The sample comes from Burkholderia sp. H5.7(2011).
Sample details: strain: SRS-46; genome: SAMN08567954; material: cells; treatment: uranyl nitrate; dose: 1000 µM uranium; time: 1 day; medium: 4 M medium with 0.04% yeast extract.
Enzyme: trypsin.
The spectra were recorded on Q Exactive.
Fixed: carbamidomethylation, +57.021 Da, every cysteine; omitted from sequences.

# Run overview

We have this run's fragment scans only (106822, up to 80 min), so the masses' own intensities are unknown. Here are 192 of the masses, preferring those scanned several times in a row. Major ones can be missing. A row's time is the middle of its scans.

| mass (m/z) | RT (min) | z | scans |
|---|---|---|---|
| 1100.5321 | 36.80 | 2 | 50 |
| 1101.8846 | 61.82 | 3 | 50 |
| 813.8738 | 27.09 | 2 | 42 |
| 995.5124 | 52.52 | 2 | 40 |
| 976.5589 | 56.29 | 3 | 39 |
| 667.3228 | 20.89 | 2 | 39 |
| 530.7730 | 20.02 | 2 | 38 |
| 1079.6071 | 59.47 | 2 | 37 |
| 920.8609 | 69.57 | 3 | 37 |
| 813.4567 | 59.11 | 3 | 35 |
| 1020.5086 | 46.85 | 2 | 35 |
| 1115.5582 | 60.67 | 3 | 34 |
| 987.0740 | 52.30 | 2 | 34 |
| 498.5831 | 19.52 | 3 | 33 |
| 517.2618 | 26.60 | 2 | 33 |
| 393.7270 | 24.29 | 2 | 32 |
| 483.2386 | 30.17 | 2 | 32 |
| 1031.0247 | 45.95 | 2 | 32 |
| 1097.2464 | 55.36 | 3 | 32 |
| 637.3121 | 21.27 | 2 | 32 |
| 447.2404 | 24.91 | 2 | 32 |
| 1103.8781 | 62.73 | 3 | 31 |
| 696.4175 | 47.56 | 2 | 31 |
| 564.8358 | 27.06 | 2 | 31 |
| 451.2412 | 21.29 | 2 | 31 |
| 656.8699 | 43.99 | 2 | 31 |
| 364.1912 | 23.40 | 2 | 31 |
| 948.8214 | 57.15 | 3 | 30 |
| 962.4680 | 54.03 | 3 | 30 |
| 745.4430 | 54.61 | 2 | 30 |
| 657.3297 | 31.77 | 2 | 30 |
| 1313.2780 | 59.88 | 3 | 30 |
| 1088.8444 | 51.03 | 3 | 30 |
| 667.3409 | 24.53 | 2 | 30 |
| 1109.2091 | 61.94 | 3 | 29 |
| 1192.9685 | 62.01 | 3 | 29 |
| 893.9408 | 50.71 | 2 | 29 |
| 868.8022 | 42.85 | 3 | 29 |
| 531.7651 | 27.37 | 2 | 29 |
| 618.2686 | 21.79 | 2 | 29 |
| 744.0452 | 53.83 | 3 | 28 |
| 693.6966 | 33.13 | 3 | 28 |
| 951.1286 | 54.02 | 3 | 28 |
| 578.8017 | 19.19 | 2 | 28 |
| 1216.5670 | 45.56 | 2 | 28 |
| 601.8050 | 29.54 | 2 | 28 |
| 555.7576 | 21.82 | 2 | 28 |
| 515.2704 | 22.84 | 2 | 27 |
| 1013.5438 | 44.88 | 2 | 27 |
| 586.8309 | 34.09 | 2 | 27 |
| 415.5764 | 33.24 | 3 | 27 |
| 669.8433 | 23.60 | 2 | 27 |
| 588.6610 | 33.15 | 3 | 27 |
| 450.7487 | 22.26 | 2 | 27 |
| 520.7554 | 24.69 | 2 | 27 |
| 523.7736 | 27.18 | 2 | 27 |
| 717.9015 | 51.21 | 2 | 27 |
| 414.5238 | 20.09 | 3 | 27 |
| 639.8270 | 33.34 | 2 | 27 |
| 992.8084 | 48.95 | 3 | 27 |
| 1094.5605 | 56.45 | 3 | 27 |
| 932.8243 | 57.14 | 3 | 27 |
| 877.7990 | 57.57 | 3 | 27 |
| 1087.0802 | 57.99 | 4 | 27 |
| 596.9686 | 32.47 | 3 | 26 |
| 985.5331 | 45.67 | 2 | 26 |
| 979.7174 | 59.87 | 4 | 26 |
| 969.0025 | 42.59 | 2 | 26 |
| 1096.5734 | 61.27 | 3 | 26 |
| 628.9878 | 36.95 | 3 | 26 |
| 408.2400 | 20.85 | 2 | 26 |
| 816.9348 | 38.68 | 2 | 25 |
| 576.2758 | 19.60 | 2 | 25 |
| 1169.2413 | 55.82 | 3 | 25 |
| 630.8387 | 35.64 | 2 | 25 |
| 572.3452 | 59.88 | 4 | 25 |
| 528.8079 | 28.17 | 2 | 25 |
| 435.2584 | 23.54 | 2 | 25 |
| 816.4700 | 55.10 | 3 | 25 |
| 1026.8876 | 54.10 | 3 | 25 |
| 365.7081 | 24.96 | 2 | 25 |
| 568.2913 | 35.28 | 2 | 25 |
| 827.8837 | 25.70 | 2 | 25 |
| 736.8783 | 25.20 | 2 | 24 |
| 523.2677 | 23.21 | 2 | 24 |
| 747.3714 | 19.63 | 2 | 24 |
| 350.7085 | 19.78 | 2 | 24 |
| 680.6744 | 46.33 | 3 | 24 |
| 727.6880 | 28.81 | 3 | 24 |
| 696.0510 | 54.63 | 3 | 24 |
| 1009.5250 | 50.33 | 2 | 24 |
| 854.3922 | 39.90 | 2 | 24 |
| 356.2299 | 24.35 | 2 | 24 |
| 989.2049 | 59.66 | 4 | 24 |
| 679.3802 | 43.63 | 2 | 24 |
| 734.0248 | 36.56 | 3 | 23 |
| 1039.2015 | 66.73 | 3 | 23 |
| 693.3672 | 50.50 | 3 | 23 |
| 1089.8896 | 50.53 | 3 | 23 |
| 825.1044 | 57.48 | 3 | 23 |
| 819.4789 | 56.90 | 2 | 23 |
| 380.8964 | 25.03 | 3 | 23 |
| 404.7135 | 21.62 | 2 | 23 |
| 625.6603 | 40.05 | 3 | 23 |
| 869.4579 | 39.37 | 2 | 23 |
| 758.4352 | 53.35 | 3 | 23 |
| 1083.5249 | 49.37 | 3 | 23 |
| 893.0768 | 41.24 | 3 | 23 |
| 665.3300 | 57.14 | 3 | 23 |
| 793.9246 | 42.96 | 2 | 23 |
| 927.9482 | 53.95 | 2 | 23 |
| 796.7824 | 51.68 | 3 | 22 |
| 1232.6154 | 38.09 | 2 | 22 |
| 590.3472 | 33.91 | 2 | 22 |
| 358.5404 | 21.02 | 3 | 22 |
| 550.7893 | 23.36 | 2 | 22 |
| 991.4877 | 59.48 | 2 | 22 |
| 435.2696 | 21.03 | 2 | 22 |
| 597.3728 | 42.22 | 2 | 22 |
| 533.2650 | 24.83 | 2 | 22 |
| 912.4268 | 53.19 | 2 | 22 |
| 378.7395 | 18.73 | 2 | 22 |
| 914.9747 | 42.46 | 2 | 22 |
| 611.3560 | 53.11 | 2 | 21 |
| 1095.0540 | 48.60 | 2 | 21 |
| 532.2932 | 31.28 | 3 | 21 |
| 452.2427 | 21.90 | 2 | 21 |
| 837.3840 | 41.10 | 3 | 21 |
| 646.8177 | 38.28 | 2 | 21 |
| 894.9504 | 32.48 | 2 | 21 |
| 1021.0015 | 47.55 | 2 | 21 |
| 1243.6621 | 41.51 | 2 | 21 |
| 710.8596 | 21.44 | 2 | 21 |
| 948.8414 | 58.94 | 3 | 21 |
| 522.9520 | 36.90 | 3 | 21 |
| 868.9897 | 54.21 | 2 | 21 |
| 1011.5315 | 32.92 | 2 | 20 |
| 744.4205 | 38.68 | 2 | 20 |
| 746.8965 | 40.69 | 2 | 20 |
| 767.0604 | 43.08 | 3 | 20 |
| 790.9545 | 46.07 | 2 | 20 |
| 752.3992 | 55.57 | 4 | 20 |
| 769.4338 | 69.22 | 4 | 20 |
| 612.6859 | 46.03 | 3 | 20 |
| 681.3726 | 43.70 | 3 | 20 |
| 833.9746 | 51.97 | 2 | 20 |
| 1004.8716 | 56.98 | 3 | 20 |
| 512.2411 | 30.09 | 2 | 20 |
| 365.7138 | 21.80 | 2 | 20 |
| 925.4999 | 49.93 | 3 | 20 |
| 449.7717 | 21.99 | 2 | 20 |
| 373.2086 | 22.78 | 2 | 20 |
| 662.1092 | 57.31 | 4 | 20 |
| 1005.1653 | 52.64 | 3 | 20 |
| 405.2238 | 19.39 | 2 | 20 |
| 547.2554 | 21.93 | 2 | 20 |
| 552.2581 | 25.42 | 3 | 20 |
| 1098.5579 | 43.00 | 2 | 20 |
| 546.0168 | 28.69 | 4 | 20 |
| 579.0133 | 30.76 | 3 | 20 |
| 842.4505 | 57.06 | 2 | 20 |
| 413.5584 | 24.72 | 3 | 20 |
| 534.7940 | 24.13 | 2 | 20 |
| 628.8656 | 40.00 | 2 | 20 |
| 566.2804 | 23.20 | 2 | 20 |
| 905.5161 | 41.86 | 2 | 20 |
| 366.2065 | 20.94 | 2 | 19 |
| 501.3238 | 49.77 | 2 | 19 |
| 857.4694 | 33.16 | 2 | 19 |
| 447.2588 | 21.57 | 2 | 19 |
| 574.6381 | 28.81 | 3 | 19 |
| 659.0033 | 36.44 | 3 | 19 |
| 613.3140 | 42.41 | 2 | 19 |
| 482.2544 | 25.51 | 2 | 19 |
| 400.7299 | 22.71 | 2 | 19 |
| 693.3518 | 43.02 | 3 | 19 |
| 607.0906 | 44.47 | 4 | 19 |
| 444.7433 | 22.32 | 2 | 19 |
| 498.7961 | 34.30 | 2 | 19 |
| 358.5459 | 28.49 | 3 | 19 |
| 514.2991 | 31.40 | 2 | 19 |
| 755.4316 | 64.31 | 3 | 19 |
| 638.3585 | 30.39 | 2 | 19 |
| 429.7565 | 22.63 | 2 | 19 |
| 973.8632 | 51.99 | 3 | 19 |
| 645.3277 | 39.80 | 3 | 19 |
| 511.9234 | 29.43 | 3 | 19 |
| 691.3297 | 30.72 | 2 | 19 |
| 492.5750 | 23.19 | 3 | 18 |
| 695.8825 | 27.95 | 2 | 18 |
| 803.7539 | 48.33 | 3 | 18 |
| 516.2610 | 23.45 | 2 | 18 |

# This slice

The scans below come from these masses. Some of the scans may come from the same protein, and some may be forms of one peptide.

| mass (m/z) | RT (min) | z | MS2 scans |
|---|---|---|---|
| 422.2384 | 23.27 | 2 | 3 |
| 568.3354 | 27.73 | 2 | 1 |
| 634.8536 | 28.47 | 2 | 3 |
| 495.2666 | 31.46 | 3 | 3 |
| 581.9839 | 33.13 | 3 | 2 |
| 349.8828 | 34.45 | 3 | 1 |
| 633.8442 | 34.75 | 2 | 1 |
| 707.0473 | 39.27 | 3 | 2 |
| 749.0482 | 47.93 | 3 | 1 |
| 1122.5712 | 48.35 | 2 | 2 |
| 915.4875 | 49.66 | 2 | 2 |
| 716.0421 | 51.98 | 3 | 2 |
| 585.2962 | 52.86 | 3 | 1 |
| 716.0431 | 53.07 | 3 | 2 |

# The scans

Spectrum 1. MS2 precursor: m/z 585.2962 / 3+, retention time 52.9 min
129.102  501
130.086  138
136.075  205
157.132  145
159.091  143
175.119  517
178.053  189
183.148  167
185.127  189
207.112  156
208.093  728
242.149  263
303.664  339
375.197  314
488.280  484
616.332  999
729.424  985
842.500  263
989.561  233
Matches:
#1 FSDASEQFLLQLAER (prob. 0.99)
Peak labels: 175.12 = y1, 375.20 = y3, 488.28 = y4, 616.33 = y5, 729.42 = y6, 842.50 = y7, 989.56 = y8, 207.11 = a2, 157.13 = int(LA-CO), 185.13 = int(LA), 242.15 = int(LQ)

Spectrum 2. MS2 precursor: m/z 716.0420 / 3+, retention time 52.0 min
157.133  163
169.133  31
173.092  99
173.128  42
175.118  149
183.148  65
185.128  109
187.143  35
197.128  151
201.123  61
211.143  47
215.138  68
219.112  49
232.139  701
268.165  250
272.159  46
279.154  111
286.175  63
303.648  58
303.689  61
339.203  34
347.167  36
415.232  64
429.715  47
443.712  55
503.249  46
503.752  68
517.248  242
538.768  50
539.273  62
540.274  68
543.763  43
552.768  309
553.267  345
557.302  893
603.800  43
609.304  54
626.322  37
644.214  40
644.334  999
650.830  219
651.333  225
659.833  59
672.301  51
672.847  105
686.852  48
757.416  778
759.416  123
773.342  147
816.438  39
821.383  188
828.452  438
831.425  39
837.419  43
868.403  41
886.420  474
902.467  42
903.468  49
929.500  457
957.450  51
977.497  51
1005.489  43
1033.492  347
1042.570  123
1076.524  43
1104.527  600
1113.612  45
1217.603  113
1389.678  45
Matches:
#1 SDTRPDTLFALTALSPIDGR (prob. 0.99)
Peak labels: 175.12 = y1, 232.14 = y2, 347.17 = y3, 557.30 = y5, 279.15 = y5(2+), 644.33 = y6, 757.42 = y7, 828.45 = y8, 929.50 = y9, 1042.57 = y10, 1113.61 = y11, 672.30 = b6, 773.34 = b7, 886.42 = b8, 443.71 = b8(2+), 1033.49 = b9, 517.25 = b9(2+), 1104.53 = b10, 552.77 = b10(2+), 1217.60 = b11, 609.30 = b11(2+), 659.83 = b12(2+), 1389.68 = b13, 540.27 = y5-NH3, 626.32 = y6-H2O, 868.40 = b8-H2O, 543.76 = b10-H2O(2+), 650.83 = b12-H2O(2+), 977.50 = b19-H2O(2+), 1005.49 = a9, 157.13 = int(AL-CO), 173.09 = int(TA), 173.13 = int(LS-CO), 183.15 = int(PI-CO), 185.13 = int(AL), 187.14 = int(TL-CO), 197.13 = int(TL-H2O), 201.12 = int(LS), 211.14 = int(PI), 215.14 = int(TL), 219.11 = int(FA), 268.17 = int(ALT-H2O), 272.16 = int(ALS), 286.18 = int(ALT), 553.27 = b10(2+)+i, 651.33 = b12-H2O(2+)+i

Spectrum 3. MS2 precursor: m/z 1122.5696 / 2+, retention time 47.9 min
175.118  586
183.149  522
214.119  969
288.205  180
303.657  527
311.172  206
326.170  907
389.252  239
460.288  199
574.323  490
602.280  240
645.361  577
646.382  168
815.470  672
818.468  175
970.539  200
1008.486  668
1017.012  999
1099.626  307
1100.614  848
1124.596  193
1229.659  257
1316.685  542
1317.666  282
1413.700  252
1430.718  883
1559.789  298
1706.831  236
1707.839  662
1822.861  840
Matches:
#1 VNPIDFENSEGNLGLANATLR (prob. 0.99)
Peak labels: 175.12 = y1, 288.21 = y2, 389.25 = y3, 460.29 = y4, 574.32 = y5, 645.36 = y6, 815.47 = y8, 1099.63 = y11, 214.12 = b2, 311.17 = b3, 326.17 = int(PID), 602.28 = int(PIDFE)

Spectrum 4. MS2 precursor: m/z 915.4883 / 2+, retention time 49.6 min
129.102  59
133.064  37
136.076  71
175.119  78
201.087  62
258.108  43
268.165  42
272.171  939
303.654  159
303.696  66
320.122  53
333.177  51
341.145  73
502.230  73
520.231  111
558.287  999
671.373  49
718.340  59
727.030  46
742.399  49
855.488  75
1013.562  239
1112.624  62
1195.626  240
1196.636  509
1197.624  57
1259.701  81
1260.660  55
Matches:
#1 EALQEFVGTLAIPQDAK (prob. 0.99)
Peak labels: 333.18 = y3, 558.29 = y5, 671.37 = y6, 855.49 = y8, 1013.56 = y10, 1112.62 = y11, 1259.70 = y12, 201.09 = b2, 718.34 = b6, 129.10 = y1-H2O, 341.15 = int(PQD)

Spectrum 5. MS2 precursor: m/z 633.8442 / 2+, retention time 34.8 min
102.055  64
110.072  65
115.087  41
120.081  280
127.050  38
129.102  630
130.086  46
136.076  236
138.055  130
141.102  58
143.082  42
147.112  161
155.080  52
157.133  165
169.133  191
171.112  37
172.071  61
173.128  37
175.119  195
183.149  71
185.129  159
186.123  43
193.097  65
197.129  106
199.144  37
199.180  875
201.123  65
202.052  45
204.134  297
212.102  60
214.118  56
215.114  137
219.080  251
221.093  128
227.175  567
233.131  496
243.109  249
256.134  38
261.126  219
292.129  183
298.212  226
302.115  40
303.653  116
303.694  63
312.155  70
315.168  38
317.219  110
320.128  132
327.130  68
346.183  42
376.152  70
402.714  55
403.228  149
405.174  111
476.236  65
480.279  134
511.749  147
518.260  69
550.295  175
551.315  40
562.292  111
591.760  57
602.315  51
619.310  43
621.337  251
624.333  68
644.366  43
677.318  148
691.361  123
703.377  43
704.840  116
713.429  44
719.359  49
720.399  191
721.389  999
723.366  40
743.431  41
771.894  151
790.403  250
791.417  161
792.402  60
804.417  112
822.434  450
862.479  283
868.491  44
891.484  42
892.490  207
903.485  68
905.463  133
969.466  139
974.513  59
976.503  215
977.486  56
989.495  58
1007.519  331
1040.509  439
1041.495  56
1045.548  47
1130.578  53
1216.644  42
Matches:
#1 LLAM[Oxidation]TPASYVGK (prob. 0.99)
Peak labels: 147.11 = y1, 204.13 = y2, 624.33 = y6, 721.39 = y7, 822.43 = y8, 969.47 = y9, 1040.51 = y10, 227.18 = b2, 298.21 = b3, 129.10 = y1-H2O, 130.09 = y1-NH3, 186.12 = y2-H2O, 703.38 = y7-H2O, 804.42 = y8-H2O, 402.71 = y8-H2O(2+), 476.24 = y9-H2O(2+), 976.50 = y10-CH4SO, 511.75 = y10-H2O(2+), 1045.55 = b10-H2O, 199.18 = a2, 302.12 = int(AM[Oxidation]T-H2O), 320.13 = int(AM[Oxidation]T), 518.26 = int(PASYV), 136.08 = imm(Y)
Probable co-eluting peptide: M[Oxidation]LDTAVAFANAK, 2+, precursor 634.32. Ions: 261.13 = b2, 376.15 = b3, 403.23 = y4, 550.30 = y5, 621.34 = y6, 720.40 = y7, 892.49 = y9, 1007.52 = y10

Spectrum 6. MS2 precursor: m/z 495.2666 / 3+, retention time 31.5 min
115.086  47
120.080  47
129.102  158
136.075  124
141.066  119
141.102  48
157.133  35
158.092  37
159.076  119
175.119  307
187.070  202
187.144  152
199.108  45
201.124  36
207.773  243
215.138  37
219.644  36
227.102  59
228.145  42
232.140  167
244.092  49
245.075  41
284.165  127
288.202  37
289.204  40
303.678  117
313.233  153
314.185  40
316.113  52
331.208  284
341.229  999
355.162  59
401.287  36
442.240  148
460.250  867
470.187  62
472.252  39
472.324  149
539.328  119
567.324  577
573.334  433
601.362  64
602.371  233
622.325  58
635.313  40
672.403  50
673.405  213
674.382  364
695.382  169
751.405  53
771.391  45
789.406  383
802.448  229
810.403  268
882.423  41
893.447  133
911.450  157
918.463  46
Matches: none found
Part of the spectrum fits: ADEAEAILR, 2+, precursor 494.26. Ions: 175.12 = y1, 187.07 = b2, 288.20 = y2, 316.11 = b3, 401.29 = y3, 472.32 = y4, 601.36 = y5, 672.40 = y6

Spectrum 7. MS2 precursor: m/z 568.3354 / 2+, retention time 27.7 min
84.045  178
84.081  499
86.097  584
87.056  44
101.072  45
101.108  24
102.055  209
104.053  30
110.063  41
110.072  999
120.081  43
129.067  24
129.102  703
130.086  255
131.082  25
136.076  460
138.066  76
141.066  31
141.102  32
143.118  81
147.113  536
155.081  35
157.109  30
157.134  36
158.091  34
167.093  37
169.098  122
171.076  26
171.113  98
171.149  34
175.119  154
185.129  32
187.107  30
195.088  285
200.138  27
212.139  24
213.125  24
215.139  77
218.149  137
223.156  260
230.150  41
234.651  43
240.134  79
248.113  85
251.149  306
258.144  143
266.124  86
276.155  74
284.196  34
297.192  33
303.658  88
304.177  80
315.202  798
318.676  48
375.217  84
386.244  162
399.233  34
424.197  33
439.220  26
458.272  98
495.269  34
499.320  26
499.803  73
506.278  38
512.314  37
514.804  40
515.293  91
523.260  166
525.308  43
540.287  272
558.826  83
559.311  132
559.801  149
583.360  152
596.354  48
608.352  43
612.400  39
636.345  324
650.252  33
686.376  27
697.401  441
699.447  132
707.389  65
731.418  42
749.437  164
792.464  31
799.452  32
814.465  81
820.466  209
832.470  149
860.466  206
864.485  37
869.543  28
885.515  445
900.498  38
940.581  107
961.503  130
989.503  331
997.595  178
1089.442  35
Matches:
#1 HGASAVLLAPAK selected as M+1 (prob. 0.90)
#2 HLADKLPVSR (prob. 0.05)
More than one peptide fits the precursor and some of the fragments.
Peak labels, assuming the first: 147.11 = y1, 218.15 = y2, 315.20 = y3, 499.32 = y5, 612.40 = y6, 869.54 = y9, 940.58 = y10, 997.60 = y11, 195.09 = b2, 266.12 = b3, 424.20 = b5, 523.26 = b6, 636.35 = b7, 318.68 = b7(2+), 375.22 = b8(2+), 820.47 = b9, 129.10 = y1-H2O, 130.09 = y1-NH3, 200.14 = y2-H2O, 297.19 = y3-H2O, 248.11 = b3-H2O, 731.42 = b8-H2O, 167.09 = a2, 495.27 = a6, 608.35 = a7, 558.83 = precursor-H2O(2+), 101.07 = int(GA-CO), 129.07 = int(GA), 141.10 = int(AP-CO), 143.12 = int(AV-CO), 157.13 = int(LA-CO), 169.10 = int(AP), 171.11 = int(AV), 185.13 = int(LA), 240.13 = int(APA), 258.14 = int(SAV), 284.20 = int(AVL), 84.08 = imm(K-NH3), 86.10 = imm(L/I), 101.11 = imm(K), 110.07 = imm(H)
Probable co-eluting peptide: RIEIANYEK, 2+, precursor 568.31. Ions: 276.16 = y2, 399.23 = b3, 439.22 = y3, 697.40 = b6, 860.47 = b7, 989.50 = b8

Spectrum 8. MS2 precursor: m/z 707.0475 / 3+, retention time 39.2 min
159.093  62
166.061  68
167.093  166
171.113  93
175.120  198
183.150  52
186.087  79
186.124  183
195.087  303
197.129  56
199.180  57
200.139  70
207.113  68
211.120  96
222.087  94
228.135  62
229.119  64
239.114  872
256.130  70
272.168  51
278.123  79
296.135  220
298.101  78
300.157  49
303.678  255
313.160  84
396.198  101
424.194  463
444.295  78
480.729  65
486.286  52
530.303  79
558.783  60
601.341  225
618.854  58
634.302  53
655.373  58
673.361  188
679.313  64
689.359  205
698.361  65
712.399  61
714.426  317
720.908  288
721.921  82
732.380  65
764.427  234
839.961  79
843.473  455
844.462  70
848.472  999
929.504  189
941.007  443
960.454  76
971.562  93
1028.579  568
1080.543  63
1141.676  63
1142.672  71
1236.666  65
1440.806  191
Matches:
#1 THGQPASPTTLGKELANVAAR (prob. 0.99)
Peak labels: 175.12 = y1, 530.30 = y5, 601.34 = y6, 714.43 = y7, 843.47 = y8, 971.56 = y9, 486.29 = y9(2+), 1028.58 = y10, 1141.68 = y11, 1440.81 = y14, 720.91 = y14(2+), 764.43 = y15(2+), 848.47 = y17(2+), 941.01 = y19(2+), 673.36 = y20(3+), 239.11 = b2, 296.14 = b3, 424.19 = b4, 679.31 = b7, 712.40 = y14-NH3(2+), 839.96 = y17-NH3(2+), 278.12 = b3-H2O, 960.45 = b10-H2O, 480.73 = b10-H2O(2+), 211.12 = a2, 396.20 = a4, 167.09 = int(HG-CO), 171.11 = int(LG), 186.09 = int(GQ), 186.12 = int(GK), 195.09 = int(HG), 256.13 = int(PAS), 300.16 = int(PTT), 1142.67 = y11+i

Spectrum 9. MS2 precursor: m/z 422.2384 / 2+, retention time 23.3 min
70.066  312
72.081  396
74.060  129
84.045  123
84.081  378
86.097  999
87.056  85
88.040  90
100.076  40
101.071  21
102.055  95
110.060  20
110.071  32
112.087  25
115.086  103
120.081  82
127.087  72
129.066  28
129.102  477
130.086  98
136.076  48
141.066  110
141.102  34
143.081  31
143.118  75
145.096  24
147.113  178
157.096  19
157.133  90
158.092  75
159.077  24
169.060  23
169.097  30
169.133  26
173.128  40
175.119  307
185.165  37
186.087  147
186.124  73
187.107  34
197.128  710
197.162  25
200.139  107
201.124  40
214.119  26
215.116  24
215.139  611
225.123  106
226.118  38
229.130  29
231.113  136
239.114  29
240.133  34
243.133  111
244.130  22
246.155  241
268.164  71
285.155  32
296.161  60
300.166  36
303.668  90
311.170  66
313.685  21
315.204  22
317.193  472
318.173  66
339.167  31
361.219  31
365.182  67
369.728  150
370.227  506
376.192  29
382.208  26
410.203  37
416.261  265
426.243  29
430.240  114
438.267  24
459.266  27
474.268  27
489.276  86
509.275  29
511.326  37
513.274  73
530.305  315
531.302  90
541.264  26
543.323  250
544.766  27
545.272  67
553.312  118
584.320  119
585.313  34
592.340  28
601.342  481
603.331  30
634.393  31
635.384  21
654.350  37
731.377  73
Relative to scan 8, the neutral mass is about 1275.66 Da lighter. The peaks in common include that scan's y1, y5 and y6.
Matches:
#1 ELANVAAR (prob. 0.99)
Peak labels: 175.12 = y1, 246.16 = y2, 317.19 = y3, 416.26 = y4, 530.31 = y5, 601.34 = y6, 243.13 = b2, 158.09 = y1-NH3, 229.13 = y2-NH3, 300.17 = y3-NH3, 513.27 = y5-NH3, 584.32 = y6-NH3, 225.12 = b2-H2O, 296.16 = b3-H2O, 410.20 = b4-H2O, 509.28 = b5-H2O, 102.06 = a1, 215.14 = a2, 115.09 = int(AA-CO), 143.08 = int(AA), 186.09 = int(AN), 186.12 = int(NV-CO), 214.12 = int(NV), 285.16 = int(ANV), 72.08 = imm(V), 84.05 = imm(E-H2O), 86.10 = imm(L/I), 87.06 = imm(N), 112.09 = imm(R-NH3)

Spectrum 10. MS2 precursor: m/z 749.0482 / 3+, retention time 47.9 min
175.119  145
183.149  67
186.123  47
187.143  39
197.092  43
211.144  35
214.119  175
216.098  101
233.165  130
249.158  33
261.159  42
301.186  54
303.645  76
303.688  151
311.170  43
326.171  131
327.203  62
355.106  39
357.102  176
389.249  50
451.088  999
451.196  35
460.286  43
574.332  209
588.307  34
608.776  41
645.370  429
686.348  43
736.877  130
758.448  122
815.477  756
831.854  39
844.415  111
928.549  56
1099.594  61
Matches:
#1 VNPIDFENSEGNLGLANATLR selected as M+1 (prob. 0.85)
#2 VNPIDFEN[Deamidated]SEGNLGLANATLR (prob. 0.05)
#3 VNPIDFENSEGN[Deamidated]LGLANATLR (prob. 0.05)
Deamidation and a 13C precursor both add about 1 Da.
Peak labels, assuming the first: 175.12 = y1, 389.25 = y3, 460.29 = y4, 574.33 = y5, 645.37 = y6, 758.45 = y7, 815.48 = y8, 928.55 = y9, 214.12 = b2, 311.17 = b3, 686.35 = b6, 844.42 = y16-H2O(2+), 197.09 = b2-NH3, 186.12 = a2, 183.15 = int(PI-CO), 211.14 = int(PI), 326.17 = int(PID)

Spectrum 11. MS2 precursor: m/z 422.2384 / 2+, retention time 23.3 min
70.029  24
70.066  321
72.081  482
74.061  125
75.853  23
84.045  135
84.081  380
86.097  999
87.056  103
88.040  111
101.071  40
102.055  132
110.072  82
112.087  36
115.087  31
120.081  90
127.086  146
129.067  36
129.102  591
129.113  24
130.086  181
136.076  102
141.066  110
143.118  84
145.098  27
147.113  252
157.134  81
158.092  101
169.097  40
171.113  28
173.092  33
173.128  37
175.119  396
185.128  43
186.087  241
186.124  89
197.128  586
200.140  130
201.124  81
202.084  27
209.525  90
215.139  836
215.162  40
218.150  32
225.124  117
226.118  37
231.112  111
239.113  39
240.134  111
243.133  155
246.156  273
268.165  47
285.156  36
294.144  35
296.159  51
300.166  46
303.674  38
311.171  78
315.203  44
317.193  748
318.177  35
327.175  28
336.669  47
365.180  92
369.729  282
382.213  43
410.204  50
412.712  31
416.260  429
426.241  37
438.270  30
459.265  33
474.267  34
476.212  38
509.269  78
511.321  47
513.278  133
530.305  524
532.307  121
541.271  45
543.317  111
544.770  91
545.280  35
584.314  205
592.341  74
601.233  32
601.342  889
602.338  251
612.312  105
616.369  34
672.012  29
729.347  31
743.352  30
The same precursor as scan 9 and at about the same time. Recurring here: that scan's b2, y1, y2, y3, y4, y5 and y6.
Matches:
#1 ELANVAAR (prob. 0.99)
Peak labels: 175.12 = y1, 246.16 = y2, 317.19 = y3, 416.26 = y4, 530.31 = y5, 601.34 = y6, 243.13 = b2, 158.09 = y1-NH3, 300.17 = y3-NH3, 513.28 = y5-NH3, 584.31 = y6-NH3, 225.12 = b2-H2O, 296.16 = b3-H2O, 410.20 = b4-H2O, 509.27 = b5-H2O, 102.06 = a1, 215.14 = a2, 143.12 = int(VA-CO), 157.13 = int(LA-CO), 171.11 = int(VA), 185.13 = int(LA), 186.09 = int(AN), 285.16 = int(ANV), 72.08 = imm(V), 84.05 = imm(E-H2O), 86.10 = imm(L/I), 87.06 = imm(N), 112.09 = imm(R-NH3), 129.11 = imm(R)

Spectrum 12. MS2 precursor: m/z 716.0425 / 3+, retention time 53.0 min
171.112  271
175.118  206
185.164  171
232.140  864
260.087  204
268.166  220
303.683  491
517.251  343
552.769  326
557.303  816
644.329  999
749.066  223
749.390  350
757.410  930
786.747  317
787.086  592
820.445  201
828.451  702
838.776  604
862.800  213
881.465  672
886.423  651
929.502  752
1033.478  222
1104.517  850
Same precursor as scan 2. The peaks in common include that scan's b10(2+), y1, y2, y5, y6, y7, y8 and y9.
Matches:
#1 SDTRPDTLFALTALSPIDGR (prob. 0.99)
Peak labels: 175.12 = y1, 232.14 = y2, 557.30 = y5, 644.33 = y6, 757.41 = y7, 828.45 = y8, 929.50 = y9, 886.42 = b8, 1033.48 = b9, 517.25 = b9(2+), 1104.52 = b10, 552.77 = b10(2+)

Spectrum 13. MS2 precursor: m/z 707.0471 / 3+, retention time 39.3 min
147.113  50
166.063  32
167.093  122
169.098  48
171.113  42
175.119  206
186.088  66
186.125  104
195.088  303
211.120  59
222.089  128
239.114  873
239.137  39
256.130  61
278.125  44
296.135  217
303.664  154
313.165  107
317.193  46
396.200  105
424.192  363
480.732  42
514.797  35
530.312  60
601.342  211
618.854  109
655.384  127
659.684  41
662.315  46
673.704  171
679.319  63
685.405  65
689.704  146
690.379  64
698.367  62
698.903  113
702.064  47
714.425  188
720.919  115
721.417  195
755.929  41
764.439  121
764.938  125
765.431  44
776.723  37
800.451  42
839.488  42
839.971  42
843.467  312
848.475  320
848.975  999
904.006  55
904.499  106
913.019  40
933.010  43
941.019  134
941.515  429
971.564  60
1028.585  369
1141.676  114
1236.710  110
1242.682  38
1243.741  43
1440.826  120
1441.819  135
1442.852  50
Same precursor as scan 8 and at about the same time. Shared peaks include scan 8's y9, y10, y11, y14, y14(2+), y15(2+), y17(2+) and y19(2+).
Matches:
#1 THGQPASPTTLGKELANVAAR (prob. 0.99)
Peak labels: 175.12 = y1, 317.19 = y3, 530.31 = y5, 601.34 = y6, 714.43 = y7, 843.47 = y8, 971.56 = y9, 1028.59 = y10, 514.80 = y10(2+), 1141.68 = y11, 1440.83 = y14, 720.92 = y14(2+), 764.44 = y15(2+), 848.48 = y17(2+), 941.02 = y19(2+), 239.11 = b2, 296.14 = b3, 424.19 = b4, 679.32 = b7, 755.93 = y15-NH3(2+), 839.97 = y17-NH3(2+), 904.01 = y18-NH3(2+), 278.13 = b3-H2O, 480.73 = b10-H2O(2+), 211.12 = a2, 396.20 = a4, 167.09 = int(HG-CO), 169.10 = int(PA), 171.11 = int(LG), 186.09 = int(GQ), 186.13 = int(GK), 195.09 = int(HG), 256.13 = int(PAS), 721.42 = y14(2+)+i, 764.94 = y15(2+)+i, 1441.82 = y14+i

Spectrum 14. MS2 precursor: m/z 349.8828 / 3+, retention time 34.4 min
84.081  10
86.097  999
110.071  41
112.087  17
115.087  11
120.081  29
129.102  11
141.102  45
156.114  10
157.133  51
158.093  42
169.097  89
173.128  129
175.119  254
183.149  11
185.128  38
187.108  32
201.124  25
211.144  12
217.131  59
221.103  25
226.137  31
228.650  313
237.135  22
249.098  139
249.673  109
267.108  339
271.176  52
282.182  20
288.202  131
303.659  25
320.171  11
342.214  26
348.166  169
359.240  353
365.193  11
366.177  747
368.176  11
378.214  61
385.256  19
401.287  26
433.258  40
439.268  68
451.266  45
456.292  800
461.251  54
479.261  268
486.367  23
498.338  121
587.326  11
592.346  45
Matches:
#1 EHVILPALR (prob. 0.99)
Peak labels: 175.12 = y1, 288.20 = y2, 359.24 = y3, 456.29 = y4, 228.65 = y4(2+), 267.11 = b2, 366.18 = b3, 479.26 = b4, 592.35 = b5, 158.09 = y1-NH3, 271.18 = y2-NH3, 342.21 = y3-NH3, 439.27 = y4-NH3, 249.10 = b2-H2O, 348.17 = b3-H2O, 461.25 = b4-H2O, 451.27 = a4, 141.10 = int(PA-CO), 157.13 = int(AL-CO), 169.10 = int(PA), 183.15 = int(LP-CO), 185.13 = int(AL), 211.14 = int(LP), 237.14 = int(HV), 282.18 = int(LPA), 86.10 = imm(L/I), 110.07 = imm(H), 112.09 = imm(R-NH3)

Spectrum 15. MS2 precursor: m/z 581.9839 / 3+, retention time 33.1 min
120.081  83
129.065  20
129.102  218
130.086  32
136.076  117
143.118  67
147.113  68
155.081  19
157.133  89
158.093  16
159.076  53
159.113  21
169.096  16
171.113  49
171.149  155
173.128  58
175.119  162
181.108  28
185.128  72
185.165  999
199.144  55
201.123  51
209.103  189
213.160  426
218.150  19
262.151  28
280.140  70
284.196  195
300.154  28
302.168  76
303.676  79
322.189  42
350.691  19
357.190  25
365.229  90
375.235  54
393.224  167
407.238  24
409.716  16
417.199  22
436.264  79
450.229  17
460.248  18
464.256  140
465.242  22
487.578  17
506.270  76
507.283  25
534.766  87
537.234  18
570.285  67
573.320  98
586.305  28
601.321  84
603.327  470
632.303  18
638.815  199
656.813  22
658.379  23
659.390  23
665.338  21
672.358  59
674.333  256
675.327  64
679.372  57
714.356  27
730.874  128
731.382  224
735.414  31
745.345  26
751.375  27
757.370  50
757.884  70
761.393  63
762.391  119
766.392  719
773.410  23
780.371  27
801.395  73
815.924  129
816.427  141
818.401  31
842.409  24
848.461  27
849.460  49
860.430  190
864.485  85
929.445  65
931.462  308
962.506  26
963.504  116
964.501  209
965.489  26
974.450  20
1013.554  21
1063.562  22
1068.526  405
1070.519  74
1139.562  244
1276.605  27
Matches:
#1 LVALAHAHAEQPMLSR (prob. 0.99)
Peak labels: 175.12 = y1, 262.15 = y2, 375.24 = y3, 506.27 = y4, 603.33 = y5, 302.17 = y5(2+), 731.38 = y6, 860.43 = y7, 931.46 = y8, 1068.53 = y9, 534.77 = y9(2+), 1139.56 = y10, 570.29 = y10(2+), 638.82 = y11(2+), 674.33 = y12(2+), 730.87 = y13(2+), 766.39 = y14(2+), 815.92 = y15(2+), 213.16 = b2, 284.20 = b3, 407.24 = b8(2+), 1013.55 = b10, 507.28 = b10(2+), 158.09 = y1-NH3, 586.31 = y5-NH3, 714.36 = y6-NH3, 357.19 = y6-H2O(2+), 842.41 = y7-H2O, 757.88 = y14-NH3(2+), 185.17 = a2, 143.12 = int(VA-CO), 157.13 = int(AL-CO), 171.11 = int(VA), 173.13 = int(LS-CO), 181.11 = int(AH-CO), 185.13 = int(AL), 201.12 = int(LS), 209.10 = int(AH), 280.14 = int(AHA), 322.19 = int(LAH), 393.22 = int(ALAH), 417.20 = int(AHAH), 816.43 = y15(2+)+i

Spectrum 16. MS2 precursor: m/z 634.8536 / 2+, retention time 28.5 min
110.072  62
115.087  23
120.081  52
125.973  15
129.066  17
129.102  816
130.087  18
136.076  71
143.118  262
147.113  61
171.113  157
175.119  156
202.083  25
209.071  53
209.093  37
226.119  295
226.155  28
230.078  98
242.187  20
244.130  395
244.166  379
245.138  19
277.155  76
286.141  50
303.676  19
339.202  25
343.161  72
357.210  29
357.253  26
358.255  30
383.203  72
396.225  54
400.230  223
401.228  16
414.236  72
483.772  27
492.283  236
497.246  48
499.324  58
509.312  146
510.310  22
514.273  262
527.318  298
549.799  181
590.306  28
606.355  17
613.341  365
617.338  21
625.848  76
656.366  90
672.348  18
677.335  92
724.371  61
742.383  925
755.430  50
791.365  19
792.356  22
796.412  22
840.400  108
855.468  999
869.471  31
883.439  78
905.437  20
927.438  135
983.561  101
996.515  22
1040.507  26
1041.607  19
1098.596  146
Matches:
#1 GLDKLEVNPQR (prob. 0.99)
Peak labels: 175.12 = y1, 400.23 = y3, 514.27 = y4, 613.34 = y5, 742.38 = y6, 855.47 = y7, 983.56 = y8, 492.28 = y8(2+), 1098.60 = y9, 549.80 = y9(2+), 171.11 = b2, 286.14 = b3, 414.24 = b4, 527.32 = b5, 656.37 = b6, 755.43 = b7, 869.47 = b8, 383.20 = y3-NH3, 497.25 = y4-NH3, 724.37 = y6-H2O, 396.23 = b4-H2O, 509.31 = b5-H2O, 143.12 = a2, 499.32 = a5, 625.85 = precursor-H2O(2+), 226.12 = int(PQ), 242.19 = int(KL), 244.13 = int(DK), 343.16 = int(EVN), 357.21 = int(LDK)

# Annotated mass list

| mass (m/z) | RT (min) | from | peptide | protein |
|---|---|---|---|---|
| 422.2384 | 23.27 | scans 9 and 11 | ELANVAAR | purB |
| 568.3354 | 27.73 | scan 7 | HGASAVLLAPAK selected as M+1 | rpsE |
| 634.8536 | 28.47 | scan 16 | GLDKLEVNPQR | purB |
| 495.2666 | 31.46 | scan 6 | unknown | - |
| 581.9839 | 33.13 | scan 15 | LVALAHAHAEQPMLSR | purB |
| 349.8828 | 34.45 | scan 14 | EHVILPALR | purB |
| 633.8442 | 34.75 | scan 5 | LLAM[Oxidation]TPASYVGK | a variant or close relative of purB |
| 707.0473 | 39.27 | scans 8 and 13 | THGQPASPTTLGKELANVAAR | purB |
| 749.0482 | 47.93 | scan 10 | VNPIDFENSEGNLGLANATLR selected as M+1 | purB |
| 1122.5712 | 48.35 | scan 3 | VNPIDFENSEGNLGLANATLR | purB |
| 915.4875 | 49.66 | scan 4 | EALQEFVGTLAIPQDAK | purB |
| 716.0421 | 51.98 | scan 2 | SDTRPDTLFALTALSPIDGR | purB |
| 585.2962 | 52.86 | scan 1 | FSDASEQFLLQLAER | a variant or close relative of purB |
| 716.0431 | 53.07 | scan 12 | SDTRPDTLFALTALSPIDGR | purB |

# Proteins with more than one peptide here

- Scans 1, 2, 3, 4, 5, 8, 9, 10, 11, 12, 13, 14, 15 and 16: 10 peptides of Adenylosuccinate lyase (purB, A0AA88Z3K0, Burkholderia cepacia) or of its close relatives.